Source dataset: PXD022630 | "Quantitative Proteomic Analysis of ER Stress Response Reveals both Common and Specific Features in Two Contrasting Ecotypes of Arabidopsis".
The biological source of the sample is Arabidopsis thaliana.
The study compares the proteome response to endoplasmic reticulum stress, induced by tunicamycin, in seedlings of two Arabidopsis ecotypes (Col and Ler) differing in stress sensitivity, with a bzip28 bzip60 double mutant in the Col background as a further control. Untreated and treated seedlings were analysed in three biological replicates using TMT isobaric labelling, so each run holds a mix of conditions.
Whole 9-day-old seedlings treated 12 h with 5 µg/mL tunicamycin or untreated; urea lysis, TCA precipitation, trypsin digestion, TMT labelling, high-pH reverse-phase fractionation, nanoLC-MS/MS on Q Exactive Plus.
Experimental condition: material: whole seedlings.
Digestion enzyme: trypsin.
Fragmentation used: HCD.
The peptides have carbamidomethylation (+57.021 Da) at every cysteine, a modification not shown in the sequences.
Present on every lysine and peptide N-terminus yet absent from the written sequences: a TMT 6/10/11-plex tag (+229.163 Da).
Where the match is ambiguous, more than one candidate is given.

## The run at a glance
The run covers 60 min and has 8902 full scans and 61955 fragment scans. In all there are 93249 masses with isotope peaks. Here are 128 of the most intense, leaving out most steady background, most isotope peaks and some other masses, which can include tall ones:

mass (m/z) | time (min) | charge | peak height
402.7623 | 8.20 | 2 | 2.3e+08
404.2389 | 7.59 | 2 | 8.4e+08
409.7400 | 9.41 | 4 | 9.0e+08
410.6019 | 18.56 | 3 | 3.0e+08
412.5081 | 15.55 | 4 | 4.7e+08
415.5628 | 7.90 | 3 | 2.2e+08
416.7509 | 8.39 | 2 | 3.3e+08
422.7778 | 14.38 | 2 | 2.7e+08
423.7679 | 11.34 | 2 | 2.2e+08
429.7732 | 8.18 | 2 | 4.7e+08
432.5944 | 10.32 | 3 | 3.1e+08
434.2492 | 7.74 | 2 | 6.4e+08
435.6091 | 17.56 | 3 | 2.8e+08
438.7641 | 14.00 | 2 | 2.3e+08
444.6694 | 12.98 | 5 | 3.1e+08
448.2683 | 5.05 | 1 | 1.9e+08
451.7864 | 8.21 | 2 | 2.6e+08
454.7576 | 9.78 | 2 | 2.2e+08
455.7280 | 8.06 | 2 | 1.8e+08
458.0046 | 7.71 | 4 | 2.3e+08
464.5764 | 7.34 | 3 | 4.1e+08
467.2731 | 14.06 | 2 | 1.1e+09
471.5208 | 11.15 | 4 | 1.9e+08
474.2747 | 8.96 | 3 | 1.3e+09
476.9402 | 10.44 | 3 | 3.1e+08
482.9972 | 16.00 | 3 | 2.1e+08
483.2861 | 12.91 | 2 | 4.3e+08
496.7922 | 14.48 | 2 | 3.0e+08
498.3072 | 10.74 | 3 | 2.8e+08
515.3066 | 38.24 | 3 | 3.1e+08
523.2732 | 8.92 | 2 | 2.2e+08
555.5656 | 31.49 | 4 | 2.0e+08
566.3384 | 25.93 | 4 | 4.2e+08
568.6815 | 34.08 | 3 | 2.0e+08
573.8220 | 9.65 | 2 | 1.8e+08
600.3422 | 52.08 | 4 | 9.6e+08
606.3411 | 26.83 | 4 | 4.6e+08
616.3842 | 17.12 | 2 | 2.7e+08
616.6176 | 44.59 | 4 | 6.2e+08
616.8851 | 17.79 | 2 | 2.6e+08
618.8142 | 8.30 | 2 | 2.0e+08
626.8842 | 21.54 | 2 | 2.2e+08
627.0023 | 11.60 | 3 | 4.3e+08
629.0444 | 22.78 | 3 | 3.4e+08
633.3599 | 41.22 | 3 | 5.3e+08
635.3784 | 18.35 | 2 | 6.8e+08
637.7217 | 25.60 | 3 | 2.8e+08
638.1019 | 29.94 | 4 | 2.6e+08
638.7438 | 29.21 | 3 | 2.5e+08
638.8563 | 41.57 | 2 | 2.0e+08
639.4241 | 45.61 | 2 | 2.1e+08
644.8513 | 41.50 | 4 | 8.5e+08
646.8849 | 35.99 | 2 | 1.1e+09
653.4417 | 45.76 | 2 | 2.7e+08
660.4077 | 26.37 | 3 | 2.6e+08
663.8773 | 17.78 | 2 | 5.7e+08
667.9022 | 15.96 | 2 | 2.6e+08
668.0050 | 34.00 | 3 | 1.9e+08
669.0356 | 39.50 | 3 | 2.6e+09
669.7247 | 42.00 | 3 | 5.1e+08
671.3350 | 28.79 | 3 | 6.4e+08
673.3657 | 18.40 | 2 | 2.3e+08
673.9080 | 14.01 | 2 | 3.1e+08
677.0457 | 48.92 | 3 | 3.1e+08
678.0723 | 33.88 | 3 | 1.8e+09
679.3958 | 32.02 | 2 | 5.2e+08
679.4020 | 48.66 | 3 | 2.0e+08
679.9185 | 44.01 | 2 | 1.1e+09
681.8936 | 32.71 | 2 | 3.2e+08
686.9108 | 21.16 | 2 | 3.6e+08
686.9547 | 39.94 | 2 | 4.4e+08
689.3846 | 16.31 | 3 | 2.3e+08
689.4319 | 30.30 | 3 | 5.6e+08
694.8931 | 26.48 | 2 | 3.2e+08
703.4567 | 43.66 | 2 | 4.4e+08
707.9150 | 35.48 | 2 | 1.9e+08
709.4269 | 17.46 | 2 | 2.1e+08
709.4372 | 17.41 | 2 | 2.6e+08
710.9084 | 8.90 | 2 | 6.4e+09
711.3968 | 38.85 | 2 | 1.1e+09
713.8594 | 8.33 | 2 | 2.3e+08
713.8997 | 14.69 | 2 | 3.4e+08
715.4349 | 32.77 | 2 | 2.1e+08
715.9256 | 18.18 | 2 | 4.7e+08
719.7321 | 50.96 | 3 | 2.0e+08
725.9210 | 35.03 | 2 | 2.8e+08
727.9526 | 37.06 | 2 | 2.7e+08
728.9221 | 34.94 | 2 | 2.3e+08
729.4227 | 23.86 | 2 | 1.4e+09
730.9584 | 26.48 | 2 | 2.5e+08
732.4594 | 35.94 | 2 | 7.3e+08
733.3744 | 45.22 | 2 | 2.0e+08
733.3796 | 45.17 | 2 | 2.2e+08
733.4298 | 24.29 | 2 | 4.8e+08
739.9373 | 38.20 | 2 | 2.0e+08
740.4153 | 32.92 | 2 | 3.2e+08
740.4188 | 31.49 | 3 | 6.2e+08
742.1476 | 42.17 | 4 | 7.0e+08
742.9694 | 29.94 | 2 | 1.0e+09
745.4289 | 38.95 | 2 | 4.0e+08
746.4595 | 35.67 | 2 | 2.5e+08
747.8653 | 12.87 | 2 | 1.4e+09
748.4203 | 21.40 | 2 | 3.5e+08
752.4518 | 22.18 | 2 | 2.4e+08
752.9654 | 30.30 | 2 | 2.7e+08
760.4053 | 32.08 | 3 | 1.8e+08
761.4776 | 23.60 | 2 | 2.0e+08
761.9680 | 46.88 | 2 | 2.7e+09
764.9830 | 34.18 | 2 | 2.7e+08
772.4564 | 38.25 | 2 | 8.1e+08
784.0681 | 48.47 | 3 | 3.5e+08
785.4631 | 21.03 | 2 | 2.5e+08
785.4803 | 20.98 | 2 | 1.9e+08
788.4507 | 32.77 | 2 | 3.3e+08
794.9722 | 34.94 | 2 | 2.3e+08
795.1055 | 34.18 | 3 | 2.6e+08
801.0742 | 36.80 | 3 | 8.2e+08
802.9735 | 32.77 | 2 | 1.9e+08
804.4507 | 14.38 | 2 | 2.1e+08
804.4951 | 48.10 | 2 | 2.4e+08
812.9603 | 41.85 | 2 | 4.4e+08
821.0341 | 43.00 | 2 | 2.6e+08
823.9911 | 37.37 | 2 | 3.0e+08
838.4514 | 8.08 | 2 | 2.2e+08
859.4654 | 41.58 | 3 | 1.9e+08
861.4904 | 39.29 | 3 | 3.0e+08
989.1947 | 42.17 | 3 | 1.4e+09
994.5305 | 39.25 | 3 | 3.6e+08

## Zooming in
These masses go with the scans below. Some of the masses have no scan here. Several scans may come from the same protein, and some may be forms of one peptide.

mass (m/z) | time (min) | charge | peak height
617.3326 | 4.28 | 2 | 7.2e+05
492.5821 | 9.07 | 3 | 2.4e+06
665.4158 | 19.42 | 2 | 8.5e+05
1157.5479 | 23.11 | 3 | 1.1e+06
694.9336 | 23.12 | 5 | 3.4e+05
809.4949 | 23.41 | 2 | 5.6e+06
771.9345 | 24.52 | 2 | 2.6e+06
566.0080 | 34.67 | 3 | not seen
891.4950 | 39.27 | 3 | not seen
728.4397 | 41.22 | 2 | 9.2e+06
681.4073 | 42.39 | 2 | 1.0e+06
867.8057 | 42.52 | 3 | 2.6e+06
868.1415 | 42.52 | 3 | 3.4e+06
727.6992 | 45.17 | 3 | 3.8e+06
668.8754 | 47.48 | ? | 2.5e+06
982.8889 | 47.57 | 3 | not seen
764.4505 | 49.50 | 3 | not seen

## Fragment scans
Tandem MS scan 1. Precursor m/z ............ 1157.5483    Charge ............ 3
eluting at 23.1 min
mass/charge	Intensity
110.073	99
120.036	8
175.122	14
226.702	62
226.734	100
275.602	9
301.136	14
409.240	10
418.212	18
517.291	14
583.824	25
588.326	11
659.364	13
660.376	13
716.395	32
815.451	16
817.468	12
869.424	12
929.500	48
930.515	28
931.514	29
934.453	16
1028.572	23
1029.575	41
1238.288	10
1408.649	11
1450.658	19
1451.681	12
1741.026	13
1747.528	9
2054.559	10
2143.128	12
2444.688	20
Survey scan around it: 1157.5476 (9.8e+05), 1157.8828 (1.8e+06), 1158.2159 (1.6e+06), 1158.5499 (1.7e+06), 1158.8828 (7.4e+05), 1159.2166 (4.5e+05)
Annotated peaks:
175.122,y1
418.212,y4
517.291,b3
588.326,b4
659.364,b5
716.395,b6
815.451,b7
929.500,b8
1028.572,b9
110.073,immonium H
930.515,b8 isotope
931.514,b8 2nd isotope
Top candidate: DATAAGVNVHYYEDESAPTGTCGVCVVGGER
Conf.: high, 90%
Source protein: adenosine kinase (AT9943_LOCUS18202, A0A7G2F5E9)

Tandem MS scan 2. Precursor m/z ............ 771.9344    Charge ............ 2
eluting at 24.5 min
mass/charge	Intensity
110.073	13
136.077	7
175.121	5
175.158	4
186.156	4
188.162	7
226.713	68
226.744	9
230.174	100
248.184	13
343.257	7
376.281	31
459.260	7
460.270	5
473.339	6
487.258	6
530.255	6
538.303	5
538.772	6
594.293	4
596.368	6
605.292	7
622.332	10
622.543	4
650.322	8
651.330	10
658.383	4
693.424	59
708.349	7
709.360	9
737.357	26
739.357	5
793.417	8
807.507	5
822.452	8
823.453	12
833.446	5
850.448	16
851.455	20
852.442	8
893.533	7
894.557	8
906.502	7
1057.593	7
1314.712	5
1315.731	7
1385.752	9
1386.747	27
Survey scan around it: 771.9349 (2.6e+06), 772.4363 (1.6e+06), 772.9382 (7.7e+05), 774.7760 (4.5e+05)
Annotated peaks:
376.281,y1
596.368,y3
693.424,y4
893.533,y6
487.258,b2
650.322,b3
737.357,b4
850.448,b5
459.260,a2
622.332,a3
709.360,a4
822.452,a5
136.077,immonium Y
230.174,intact tag
Top candidate: PCYSLPGYK
Conf.: very high, 99%
Source protein: adenosine kinase (AT9943_LOCUS18202, A0A7G2F5E9) (or a close relative)

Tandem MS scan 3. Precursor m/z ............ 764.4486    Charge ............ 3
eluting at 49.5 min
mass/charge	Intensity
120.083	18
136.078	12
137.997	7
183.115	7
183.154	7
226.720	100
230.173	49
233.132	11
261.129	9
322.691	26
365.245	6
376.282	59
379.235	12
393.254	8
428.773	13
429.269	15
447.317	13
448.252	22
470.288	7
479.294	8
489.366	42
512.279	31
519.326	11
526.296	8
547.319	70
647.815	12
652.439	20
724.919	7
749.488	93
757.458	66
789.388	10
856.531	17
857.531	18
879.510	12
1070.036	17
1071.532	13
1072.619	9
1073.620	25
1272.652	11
Annotated peaks:
376.282,y1
489.366,y2
652.439,y3
749.488,y4
448.252,b2
547.319,b3
757.458,b5
856.531,b6
1072.619,b8
519.326,a3
233.132,internal PY-CO
261.129,internal PY
526.296,internal PLVTD
136.078,immonium Y
230.173,intact tag
857.531,b6 isotope
Top candidate: SMVPLVTDVELEPYIK
Conf.: very high, 99%
Source protein: Jasmonoyl--L-amino acid synthetase JAR1 (JAR1, Q9SKE2)

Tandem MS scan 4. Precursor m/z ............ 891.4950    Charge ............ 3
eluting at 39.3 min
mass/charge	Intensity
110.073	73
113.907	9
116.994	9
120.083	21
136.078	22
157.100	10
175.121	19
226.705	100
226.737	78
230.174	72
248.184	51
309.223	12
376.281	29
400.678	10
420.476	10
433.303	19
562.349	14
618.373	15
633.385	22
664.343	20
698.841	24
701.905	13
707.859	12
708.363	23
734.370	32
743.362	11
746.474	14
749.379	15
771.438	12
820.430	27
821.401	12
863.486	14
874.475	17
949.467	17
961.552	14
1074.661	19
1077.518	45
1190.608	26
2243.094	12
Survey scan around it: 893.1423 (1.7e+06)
Annotated peaks:
376.281,y1
433.303,y2
562.349,y3
633.385,y4
746.474,y5
961.552,y7
1074.661,y8
749.379,b4
820.430,b5
949.467,b6
1077.518,b7
1190.608,b8
664.343,b9++
707.859,b10++
743.362,b11++
698.841,b10-H2O++
734.370,b11-H2O++
110.073,immonium H
120.083,immonium F
230.174,intact tag
Top candidate: FN(deam)EQAEQIHSAIINTIAEGK
Conf.: moderate, 75%
Could also be: FNEQ(deam)AEQIHSAIINTIAEGK (very low, 20%)
Source protein: adenosine kinase (AT9943_LOCUS18202, A0A7G2F5E9)

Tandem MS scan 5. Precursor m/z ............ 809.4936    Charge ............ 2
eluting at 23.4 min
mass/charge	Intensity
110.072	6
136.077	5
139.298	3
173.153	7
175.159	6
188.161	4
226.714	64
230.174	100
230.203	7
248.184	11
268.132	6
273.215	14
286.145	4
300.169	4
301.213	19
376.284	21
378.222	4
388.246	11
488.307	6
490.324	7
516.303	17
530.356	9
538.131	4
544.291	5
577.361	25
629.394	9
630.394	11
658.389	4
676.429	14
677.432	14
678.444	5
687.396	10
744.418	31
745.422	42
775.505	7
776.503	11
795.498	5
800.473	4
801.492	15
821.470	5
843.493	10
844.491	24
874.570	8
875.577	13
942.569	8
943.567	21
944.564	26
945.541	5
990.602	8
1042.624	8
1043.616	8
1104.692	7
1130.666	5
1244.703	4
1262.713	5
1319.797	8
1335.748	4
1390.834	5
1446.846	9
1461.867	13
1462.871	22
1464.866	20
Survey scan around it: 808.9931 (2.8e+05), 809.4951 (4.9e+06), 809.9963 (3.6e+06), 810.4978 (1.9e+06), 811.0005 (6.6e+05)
Annotated peaks:
376.284,y1
490.324,y2
577.361,y3
676.429,y4
775.505,y5
874.570,y6
301.213,b1
388.246,b2
516.303,b3
629.394,b4
744.418,b5
843.493,b6
942.569,b7
273.215,a1
488.307,a3
230.174,intact tag
Top candidate: ASQLDVVVSNK
Conf.: very high, 99%
Source protein: Large ribosomal subunit protein eL32y (RPL32B, Q9FHG2)

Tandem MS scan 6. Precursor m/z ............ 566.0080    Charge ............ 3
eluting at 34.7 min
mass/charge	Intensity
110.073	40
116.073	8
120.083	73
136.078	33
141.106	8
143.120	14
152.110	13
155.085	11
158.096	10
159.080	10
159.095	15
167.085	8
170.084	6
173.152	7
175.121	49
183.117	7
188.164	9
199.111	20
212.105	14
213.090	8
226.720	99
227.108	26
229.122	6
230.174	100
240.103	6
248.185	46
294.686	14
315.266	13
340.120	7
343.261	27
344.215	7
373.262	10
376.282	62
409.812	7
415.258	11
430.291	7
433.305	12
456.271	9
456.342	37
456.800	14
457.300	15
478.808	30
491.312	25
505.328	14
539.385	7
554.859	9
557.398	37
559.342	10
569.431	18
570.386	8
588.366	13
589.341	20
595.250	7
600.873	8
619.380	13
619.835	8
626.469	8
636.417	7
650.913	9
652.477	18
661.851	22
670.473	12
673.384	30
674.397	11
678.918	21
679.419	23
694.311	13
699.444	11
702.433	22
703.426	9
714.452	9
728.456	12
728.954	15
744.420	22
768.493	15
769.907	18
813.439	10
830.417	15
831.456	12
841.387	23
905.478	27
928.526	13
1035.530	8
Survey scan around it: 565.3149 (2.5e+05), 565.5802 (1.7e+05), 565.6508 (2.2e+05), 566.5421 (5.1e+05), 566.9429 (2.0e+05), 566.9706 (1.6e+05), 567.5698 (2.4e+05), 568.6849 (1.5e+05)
Annotated peaks:
175.121,y1
589.341,y5
702.433,y6
831.456,y7
928.526,y8
343.261,b1
456.342,b2
557.398,b3
768.493,b5
158.096,y1-NH3
539.385,b3-H2O
315.266,a1
230.174,intact tag
703.426,y6 isotope
Top candidate: LLTPNPELAETIR
Conf.: high, 95%
Source protein: Jasmonoyl--L-amino acid synthetase JAR1 (JAR1, Q9SKE2)

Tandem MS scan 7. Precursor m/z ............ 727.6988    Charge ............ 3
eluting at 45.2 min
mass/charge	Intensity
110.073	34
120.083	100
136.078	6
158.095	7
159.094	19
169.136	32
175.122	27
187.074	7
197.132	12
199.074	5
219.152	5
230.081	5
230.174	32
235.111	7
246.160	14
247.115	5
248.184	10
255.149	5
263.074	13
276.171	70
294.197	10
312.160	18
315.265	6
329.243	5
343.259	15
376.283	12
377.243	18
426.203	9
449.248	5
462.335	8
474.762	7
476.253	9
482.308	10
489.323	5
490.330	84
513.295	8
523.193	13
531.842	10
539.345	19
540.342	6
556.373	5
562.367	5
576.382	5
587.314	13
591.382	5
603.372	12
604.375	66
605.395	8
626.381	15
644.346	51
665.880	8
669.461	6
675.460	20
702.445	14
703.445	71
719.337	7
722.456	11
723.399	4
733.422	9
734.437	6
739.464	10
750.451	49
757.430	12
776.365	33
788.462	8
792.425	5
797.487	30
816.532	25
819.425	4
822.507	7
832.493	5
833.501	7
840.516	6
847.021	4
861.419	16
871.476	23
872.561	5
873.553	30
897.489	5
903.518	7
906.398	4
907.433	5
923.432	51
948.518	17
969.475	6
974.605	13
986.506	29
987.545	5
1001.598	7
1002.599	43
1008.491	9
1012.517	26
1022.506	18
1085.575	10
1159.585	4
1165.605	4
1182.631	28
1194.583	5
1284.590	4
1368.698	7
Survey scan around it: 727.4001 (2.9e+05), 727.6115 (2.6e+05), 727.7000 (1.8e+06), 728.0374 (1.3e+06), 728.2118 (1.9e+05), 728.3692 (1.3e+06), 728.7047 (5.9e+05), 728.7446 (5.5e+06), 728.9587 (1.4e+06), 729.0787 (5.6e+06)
Annotated peaks:
175.122,y1
246.160,y2
476.253,y4
719.337,y6
776.365,y7
923.432,y8
1022.506,y9
377.243,b1
490.330,b2
750.451,b4
897.489,b5
1012.517,b6
1159.585,b7
158.095,y1-NH3
948.518,b6-CH4SO
462.335,a2
722.456,a4
523.193,internal PYM(ox)D
120.083,immonium F
136.078,immonium Y
230.174,intact tag
Top candidate: FLPYM(ox)DFVFGNETEAR
Conf.: very high, 99%
Source protein: adenosine kinase (AT9943_LOCUS18202, A0A7G2F5E9)

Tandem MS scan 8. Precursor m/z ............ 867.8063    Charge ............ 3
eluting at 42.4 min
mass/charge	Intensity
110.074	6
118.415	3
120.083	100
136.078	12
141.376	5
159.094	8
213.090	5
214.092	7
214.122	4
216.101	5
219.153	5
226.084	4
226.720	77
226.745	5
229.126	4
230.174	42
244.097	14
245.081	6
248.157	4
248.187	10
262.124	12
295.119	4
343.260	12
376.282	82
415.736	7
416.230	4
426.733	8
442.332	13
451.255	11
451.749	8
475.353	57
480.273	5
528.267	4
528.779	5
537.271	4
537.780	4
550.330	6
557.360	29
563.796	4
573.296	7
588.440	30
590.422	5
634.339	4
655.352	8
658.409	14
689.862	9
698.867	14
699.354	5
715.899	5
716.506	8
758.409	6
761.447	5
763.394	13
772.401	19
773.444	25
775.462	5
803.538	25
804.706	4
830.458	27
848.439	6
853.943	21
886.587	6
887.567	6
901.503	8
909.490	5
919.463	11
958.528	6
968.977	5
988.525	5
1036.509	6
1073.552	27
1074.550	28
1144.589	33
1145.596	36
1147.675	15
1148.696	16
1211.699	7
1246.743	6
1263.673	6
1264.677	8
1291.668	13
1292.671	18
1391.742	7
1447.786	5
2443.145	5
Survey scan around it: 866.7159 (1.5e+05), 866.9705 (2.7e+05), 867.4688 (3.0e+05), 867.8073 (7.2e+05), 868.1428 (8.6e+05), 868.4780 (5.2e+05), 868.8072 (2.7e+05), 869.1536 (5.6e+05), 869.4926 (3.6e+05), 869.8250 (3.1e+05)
Annotated peaks:
376.282,y1
475.353,y2
588.440,y3
716.506,y4
803.538,y5
1211.699,y9
343.260,b1
442.332,b2
557.360,b3
658.409,b4
773.444,b5
830.458,b6
901.503,b7
958.528,b8
1073.552,b9
1144.589,b10
1291.668,b11
1147.675,y9-CH4SO
1263.673,a11
214.122,internal VGG
216.101,internal SQ
244.097,internal N(deam)GA
262.124,internal GGF
295.119,internal FM(ox)
120.083,immonium F
230.174,intact tag
1074.550,b9 isotope
1145.596,b10 isotope
1148.696,y9-CH4SO isotope
1264.677,a11 isotope
1292.671,b11 isotope
Top candidate: LVDTN(deam)GAGDAFVGGFM(ox)SQLVK
Conf.: very high, 99%
Source protein: adenosine kinase (AT9943_LOCUS18202, A0A7G2F5E9)

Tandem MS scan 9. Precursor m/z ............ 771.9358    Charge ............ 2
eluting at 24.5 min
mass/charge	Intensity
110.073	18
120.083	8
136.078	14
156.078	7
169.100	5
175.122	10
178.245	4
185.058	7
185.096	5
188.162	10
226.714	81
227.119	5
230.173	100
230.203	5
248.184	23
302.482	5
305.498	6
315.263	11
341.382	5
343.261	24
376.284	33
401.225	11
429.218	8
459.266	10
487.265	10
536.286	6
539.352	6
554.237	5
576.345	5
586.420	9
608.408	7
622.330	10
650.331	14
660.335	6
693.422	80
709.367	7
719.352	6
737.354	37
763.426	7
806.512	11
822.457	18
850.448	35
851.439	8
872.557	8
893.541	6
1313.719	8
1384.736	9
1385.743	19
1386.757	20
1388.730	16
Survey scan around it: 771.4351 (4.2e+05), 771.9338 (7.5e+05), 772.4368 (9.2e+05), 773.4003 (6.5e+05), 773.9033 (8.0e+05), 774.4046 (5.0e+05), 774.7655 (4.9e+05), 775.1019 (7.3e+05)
Same precursor as scan 2 and at about the same time. Recurring here: that scan's b2, b3, b4, b5, y1, y4 and y6.
Annotated peaks:
376.284,y1
539.352,y2
693.422,y4
806.512,y5
893.541,y6
487.265,b2
650.331,b3
737.354,b4
850.448,b5
719.352,b4-H2O
459.266,a2
622.330,a3
709.367,a4
822.457,a5
763.426,parent-NH3++
136.078,immonium Y
230.173,intact tag
851.439,b5 isotope
Top candidate: PCYSLPGYK
Conf.: very high, 99%
Source protein: adenosine kinase (AT9943_LOCUS18202, A0A7G2F5E9) (or a close relative)

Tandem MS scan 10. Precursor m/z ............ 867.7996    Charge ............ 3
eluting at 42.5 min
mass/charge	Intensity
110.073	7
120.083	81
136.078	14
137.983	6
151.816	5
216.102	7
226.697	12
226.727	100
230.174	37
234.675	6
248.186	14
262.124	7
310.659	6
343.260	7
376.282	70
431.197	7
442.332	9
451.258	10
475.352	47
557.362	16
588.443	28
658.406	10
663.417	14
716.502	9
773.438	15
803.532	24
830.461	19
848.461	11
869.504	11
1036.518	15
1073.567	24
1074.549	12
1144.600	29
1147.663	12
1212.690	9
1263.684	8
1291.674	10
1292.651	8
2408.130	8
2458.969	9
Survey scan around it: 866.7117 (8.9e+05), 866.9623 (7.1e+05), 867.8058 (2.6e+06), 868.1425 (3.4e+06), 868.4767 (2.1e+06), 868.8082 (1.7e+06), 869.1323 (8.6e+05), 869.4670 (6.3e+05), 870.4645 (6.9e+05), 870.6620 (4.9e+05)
The same precursor as scan 8 and at about the same time. Recurring here: that scan's b9, b10, b11, y1, y2, y3, y4 and y5.
Annotated peaks:
376.282,y1
475.352,y2
588.443,y3
716.502,y4
803.532,y5
343.260,b1
442.332,b2
557.362,b3
658.406,b4
773.438,b5
830.461,b6
1073.567,b9
1144.600,b10
1291.674,b11
1263.684,a11
216.102,internal SQ
262.124,internal GGF
120.083,immonium F
230.174,intact tag
Top candidate: LVDTN(deam)GAGDAFVGGFM(ox)SQLVK
Conf.: very high, 99%
Source protein: adenosine kinase (AT9943_LOCUS18202, A0A7G2F5E9)

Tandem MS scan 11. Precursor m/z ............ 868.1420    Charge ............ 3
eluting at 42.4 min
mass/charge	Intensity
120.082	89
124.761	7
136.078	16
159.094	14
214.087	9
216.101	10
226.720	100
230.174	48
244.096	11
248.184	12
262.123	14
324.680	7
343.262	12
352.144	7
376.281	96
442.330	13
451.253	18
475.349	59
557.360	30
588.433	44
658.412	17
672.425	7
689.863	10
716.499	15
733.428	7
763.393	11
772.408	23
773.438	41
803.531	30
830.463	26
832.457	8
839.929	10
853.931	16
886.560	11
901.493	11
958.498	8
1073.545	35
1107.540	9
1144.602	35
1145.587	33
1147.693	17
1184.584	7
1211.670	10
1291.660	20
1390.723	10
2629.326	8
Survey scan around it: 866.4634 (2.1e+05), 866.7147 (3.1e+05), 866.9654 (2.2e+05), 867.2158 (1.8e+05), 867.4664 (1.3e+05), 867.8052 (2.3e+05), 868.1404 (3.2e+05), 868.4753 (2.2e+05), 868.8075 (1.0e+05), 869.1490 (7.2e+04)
Annotated peaks:
376.281,y1
475.349,y2
588.433,y3
716.499,y4
803.531,y5
1211.670,y9
343.262,b1
442.330,b2
557.360,b3
658.412,b4
773.438,b5
830.463,b6
901.493,b7
958.498,b8
1073.545,b9
1144.602,b10
1291.660,b11
1390.723,b12
886.560,y6-CH4SO
1147.693,y9-CH4SO
216.101,internal SQ
244.096,internal N(deam)GA
262.123,internal GGF
352.144,internal GFM(ox)
120.082,immonium F
230.174,intact tag
1145.587,b10 isotope
Top candidate: LVDTN(deam)GAGDAFVGGFM(ox)SQLVK via the M+1 peak
Conf.: high, 90%
Source protein: adenosine kinase (AT9943_LOCUS18202, A0A7G2F5E9)

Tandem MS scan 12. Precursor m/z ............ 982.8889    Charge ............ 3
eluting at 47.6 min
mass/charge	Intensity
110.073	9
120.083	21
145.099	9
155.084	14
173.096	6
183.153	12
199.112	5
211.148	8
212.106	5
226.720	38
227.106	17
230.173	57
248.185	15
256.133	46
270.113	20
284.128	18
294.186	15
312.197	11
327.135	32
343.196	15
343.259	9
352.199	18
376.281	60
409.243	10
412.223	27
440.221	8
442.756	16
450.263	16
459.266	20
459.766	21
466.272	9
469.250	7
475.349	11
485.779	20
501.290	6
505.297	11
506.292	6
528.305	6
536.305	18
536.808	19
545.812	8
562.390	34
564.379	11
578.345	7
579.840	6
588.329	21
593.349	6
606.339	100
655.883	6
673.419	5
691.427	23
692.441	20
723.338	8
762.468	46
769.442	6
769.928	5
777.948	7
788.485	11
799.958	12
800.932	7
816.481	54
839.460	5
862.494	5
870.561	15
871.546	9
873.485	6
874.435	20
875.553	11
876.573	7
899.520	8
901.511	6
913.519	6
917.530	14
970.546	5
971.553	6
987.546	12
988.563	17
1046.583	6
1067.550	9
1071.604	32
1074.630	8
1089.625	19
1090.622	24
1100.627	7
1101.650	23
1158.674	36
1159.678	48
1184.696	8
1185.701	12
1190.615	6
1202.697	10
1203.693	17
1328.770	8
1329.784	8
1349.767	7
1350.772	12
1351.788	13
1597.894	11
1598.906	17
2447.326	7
Annotated peaks:
376.281,y1
475.349,y2
562.390,y3
691.427,y4
762.468,y5
875.553,y6
1101.650,y8
1158.674,y9
579.840,y9++
1328.770,y11
1597.894,y14
505.297,b3
606.339,b4
816.481,b6
917.530,b7
988.563,b8
1089.625,b9
1202.697,b10
1349.767,b11
673.419,y4-H2O
655.883,y11-H2O++
971.553,y17-NH3++
588.329,b4-H2O
899.520,b7-H2O
970.546,b8-H2O
1071.604,b9-H2O
1184.696,b10-H2O
578.345,a4
788.485,a6
270.113,internal PGD
284.128,internal GPE
294.186,internal TPI-H2O
312.197,internal TPI
327.135,internal PGDG
440.221,internal PGDGI
459.266,internal TLFP
120.083,immonium F
230.173,intact tag
506.292,b3 isotope
692.441,y4 isotope
1090.622,b9 isotope
1159.678,y9 isotope
1329.784,y11 isotope
1598.906,y14 isotope
Top candidate: SSTTPITATLFPGDGIGPEIAESVK
Conf.: very high, 99%
Source protein: adenosine kinase (AT9943_LOCUS18202, A0A7G2F5E9)

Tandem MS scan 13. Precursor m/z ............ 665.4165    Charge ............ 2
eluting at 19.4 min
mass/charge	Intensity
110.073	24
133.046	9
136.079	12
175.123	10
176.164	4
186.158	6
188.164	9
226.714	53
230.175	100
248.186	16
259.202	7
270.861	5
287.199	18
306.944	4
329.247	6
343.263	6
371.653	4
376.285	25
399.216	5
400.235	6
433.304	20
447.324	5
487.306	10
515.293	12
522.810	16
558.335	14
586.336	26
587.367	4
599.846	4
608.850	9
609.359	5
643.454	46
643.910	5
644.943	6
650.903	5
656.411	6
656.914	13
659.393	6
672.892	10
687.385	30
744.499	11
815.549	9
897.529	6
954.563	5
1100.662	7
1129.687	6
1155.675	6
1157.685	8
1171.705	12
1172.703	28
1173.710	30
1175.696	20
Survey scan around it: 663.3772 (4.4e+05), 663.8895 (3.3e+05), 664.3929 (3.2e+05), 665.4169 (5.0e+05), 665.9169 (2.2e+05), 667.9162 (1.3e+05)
Annotated peaks:
376.285,y1
433.304,y2
643.454,y4
744.499,y5
815.549,y6
287.199,b1
515.293,b3
586.336,b4
687.385,b5
897.529,b7
954.563,b8
259.202,a1
487.306,a3
558.335,a4
659.393,a5
656.411,parent-H2O++
230.175,intact tag
Top candidate: GPMATPIGK
Conf.: very high, 99%
Source protein: adenosine kinase (AT9943_LOCUS18202, A0A7G2F5E9) (or a close relative)

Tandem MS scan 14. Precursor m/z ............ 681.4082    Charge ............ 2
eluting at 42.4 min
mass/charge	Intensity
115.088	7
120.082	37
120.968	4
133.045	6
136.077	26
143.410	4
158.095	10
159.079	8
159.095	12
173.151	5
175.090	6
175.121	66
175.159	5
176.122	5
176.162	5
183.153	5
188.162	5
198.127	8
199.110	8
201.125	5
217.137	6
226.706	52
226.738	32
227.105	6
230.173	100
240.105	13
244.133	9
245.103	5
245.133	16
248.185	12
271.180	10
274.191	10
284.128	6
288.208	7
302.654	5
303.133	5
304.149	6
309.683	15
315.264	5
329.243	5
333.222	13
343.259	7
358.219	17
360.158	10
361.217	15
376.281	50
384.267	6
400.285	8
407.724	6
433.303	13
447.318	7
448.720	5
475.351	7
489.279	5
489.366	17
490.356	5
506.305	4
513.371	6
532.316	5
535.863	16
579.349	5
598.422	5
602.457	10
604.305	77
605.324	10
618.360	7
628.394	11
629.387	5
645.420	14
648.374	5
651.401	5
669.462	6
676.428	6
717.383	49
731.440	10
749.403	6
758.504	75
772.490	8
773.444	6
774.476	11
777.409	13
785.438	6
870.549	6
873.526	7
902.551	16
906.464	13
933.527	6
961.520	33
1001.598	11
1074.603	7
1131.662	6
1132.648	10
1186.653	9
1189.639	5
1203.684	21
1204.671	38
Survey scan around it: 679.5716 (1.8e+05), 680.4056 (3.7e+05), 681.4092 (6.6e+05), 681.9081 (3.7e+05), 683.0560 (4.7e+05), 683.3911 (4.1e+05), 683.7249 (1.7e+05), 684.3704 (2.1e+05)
Annotated peaks:
175.121,y1
288.208,y2
645.420,y5
758.504,y6
873.526,y7
1001.598,y8
361.217,b1
489.279,b2
604.305,b3
717.383,b4
961.520,b6
1074.603,b7
158.095,y1-NH3
271.180,y2-NH3
384.267,y3-NH3
628.394,y5-NH3
333.222,a1
933.527,a6
358.219,internal LPF
120.082,immonium F
230.173,intact tag
176.122,y1 isotope
629.387,y5-NH3 isotope
Top candidate: MQDLPFLLR
Conf.: very high, 99%
Source protein: E3 ubiquitin-protein ligase RNF170-like protein (DUF 1232) (At1g22510, F4I1E4)

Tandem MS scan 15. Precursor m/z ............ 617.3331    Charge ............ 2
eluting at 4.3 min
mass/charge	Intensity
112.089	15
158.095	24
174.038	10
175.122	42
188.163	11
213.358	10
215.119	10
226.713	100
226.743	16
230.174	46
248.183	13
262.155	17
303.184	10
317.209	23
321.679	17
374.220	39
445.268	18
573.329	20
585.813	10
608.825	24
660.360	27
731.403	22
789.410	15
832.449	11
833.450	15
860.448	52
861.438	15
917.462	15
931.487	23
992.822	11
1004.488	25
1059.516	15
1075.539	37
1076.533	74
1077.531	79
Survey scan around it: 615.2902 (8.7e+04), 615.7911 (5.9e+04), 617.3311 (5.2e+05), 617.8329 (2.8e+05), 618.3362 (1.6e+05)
Annotated peaks:
175.122,y1
303.184,y3
374.220,y4
789.410,y8
917.462,y9
317.209,b1
445.268,b2
573.329,b3
660.360,b4
731.403,b5
860.448,b6
931.487,b7
158.095,y1-NH3
215.119,y2-NH3
832.449,a6
608.825,parent-NH3++
112.089,immonium R-NH3
230.174,intact tag
861.438,b6 isotope
Top candidate: SQQSAEAAGR
Conf.: very high, 99%
Source protein: Uncharacterized protein (C24_LOCUS13339, A0A5S9XE43)

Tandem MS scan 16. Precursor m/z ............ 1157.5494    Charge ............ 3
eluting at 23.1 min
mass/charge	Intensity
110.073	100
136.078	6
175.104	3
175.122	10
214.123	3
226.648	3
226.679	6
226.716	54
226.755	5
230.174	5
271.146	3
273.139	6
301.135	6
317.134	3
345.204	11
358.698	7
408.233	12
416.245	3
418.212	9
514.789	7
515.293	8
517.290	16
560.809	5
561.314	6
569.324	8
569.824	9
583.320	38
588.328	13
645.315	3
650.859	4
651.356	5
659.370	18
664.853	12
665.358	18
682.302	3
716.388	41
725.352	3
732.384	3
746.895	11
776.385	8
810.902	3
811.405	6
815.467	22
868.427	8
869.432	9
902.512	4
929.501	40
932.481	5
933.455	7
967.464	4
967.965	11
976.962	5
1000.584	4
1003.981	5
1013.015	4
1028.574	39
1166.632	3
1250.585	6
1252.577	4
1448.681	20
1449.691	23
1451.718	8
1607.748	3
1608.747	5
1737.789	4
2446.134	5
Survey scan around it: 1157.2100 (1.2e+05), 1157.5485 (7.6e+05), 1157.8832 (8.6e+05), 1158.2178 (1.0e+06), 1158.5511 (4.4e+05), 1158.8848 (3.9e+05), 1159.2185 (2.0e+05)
Same precursor as scan 1 and at about the same time. Shared peaks include that scan's b4, b5, b6, b7, b8, b9, y1 and y4.
Annotated peaks:
175.122,y1
418.212,y4
776.385,y7
932.481,y9
1250.585,y12
1448.681,y14
345.204,b1
416.245,b2
517.290,b3
588.328,b4
659.370,b5
716.388,b6
815.467,b7
929.501,b8
1028.574,b9
583.320,b10++
664.853,b11++
810.902,b13++
868.427,b14++
967.464,b16-H2O++
967.965,b16-NH3++
1000.584,a9
214.123,internal VN
271.146,internal GVN
273.139,internal HY-CO
301.135,internal HY
317.134,internal CGV
110.073,immonium H
136.078,immonium Y
230.174,intact tag
665.358,b11++ isotope
811.405,b13++ isotope
1449.691,y14 isotope
Top candidate: DATAAGVNVHYYEDESAPTGTCGVCVVGGER
Conf.: very high, 99%
Source protein: adenosine kinase (AT9943_LOCUS18202, A0A7G2F5E9)

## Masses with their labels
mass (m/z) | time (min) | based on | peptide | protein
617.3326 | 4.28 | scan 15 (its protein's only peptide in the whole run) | SQQSAEAAGR | Uncharacterized protein (A0A5S9XE43) (rests on one peptide)
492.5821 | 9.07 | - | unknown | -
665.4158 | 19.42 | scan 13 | GPMATPIGK | adenosine kinase (A0A7G2F5E9) (or a close relative)
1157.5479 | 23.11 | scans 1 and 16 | DATAAGVNVHYYEDESAPTGTCGVCVVGGER | adenosine kinase (A0A7G2F5E9)
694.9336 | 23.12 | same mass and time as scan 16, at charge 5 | DATAAGVNVHYYEDESAPTGTCGVCVVGGER | adenosine kinase (A0A7G2F5E9)
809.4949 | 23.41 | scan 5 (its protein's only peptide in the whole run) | ASQLDVVVSNK | RPL32B (rests on one peptide)
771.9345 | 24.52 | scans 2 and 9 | PCYSLPGYK | adenosine kinase (A0A7G2F5E9) (or a close relative)
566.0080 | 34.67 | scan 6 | LLTPNPELAETIR | JAR1
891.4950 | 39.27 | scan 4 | FN(deam)EQAEQIHSAIINTIAEGK (site uncertain) | adenosine kinase (A0A7G2F5E9)
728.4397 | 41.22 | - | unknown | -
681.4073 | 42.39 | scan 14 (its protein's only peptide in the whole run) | MQDLPFLLR | E3 ubiquitin-protein ligase RNF170-like protein (DUF 1232) (F4I1E4) (rests on one peptide)
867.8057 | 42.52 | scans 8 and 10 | LVDTN(deam)GAGDAFVGGFM(ox)SQLVK | adenosine kinase (A0A7G2F5E9)
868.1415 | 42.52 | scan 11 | LVDTN(deam)GAGDAFVGGFM(ox)SQLVK via the M+1 peak | adenosine kinase (A0A7G2F5E9)
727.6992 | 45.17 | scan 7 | FLPYM(ox)DFVFGNETEAR | adenosine kinase (A0A7G2F5E9)
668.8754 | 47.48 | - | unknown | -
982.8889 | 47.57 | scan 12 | SSTTPITATLFPGDGIGPEIAESVK | adenosine kinase (A0A7G2F5E9)
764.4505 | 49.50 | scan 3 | SMVPLVTDVELEPYIK | JAR1

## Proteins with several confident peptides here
- Scans 1, 2, 4, 7, 8, 9, 10, 11, 12, 13 and 16: 7 peptides of adenosine kinase (AT9943_LOCUS18202, A0A7G2F5E9). These scans cover residues 39-63, 109-117, 138-146, 328-347, 463-493, 573-588 and 647-667 of its 700 residues. 2 of the peptides could also come from a close relative.
- Scans 3 and 6: 2 peptides of Jasmonoyl--L-amino acid synthetase JAR1 (JAR1, Q9SKE2). These scans cover residues 63-78 and 266-278 of its 575 residues.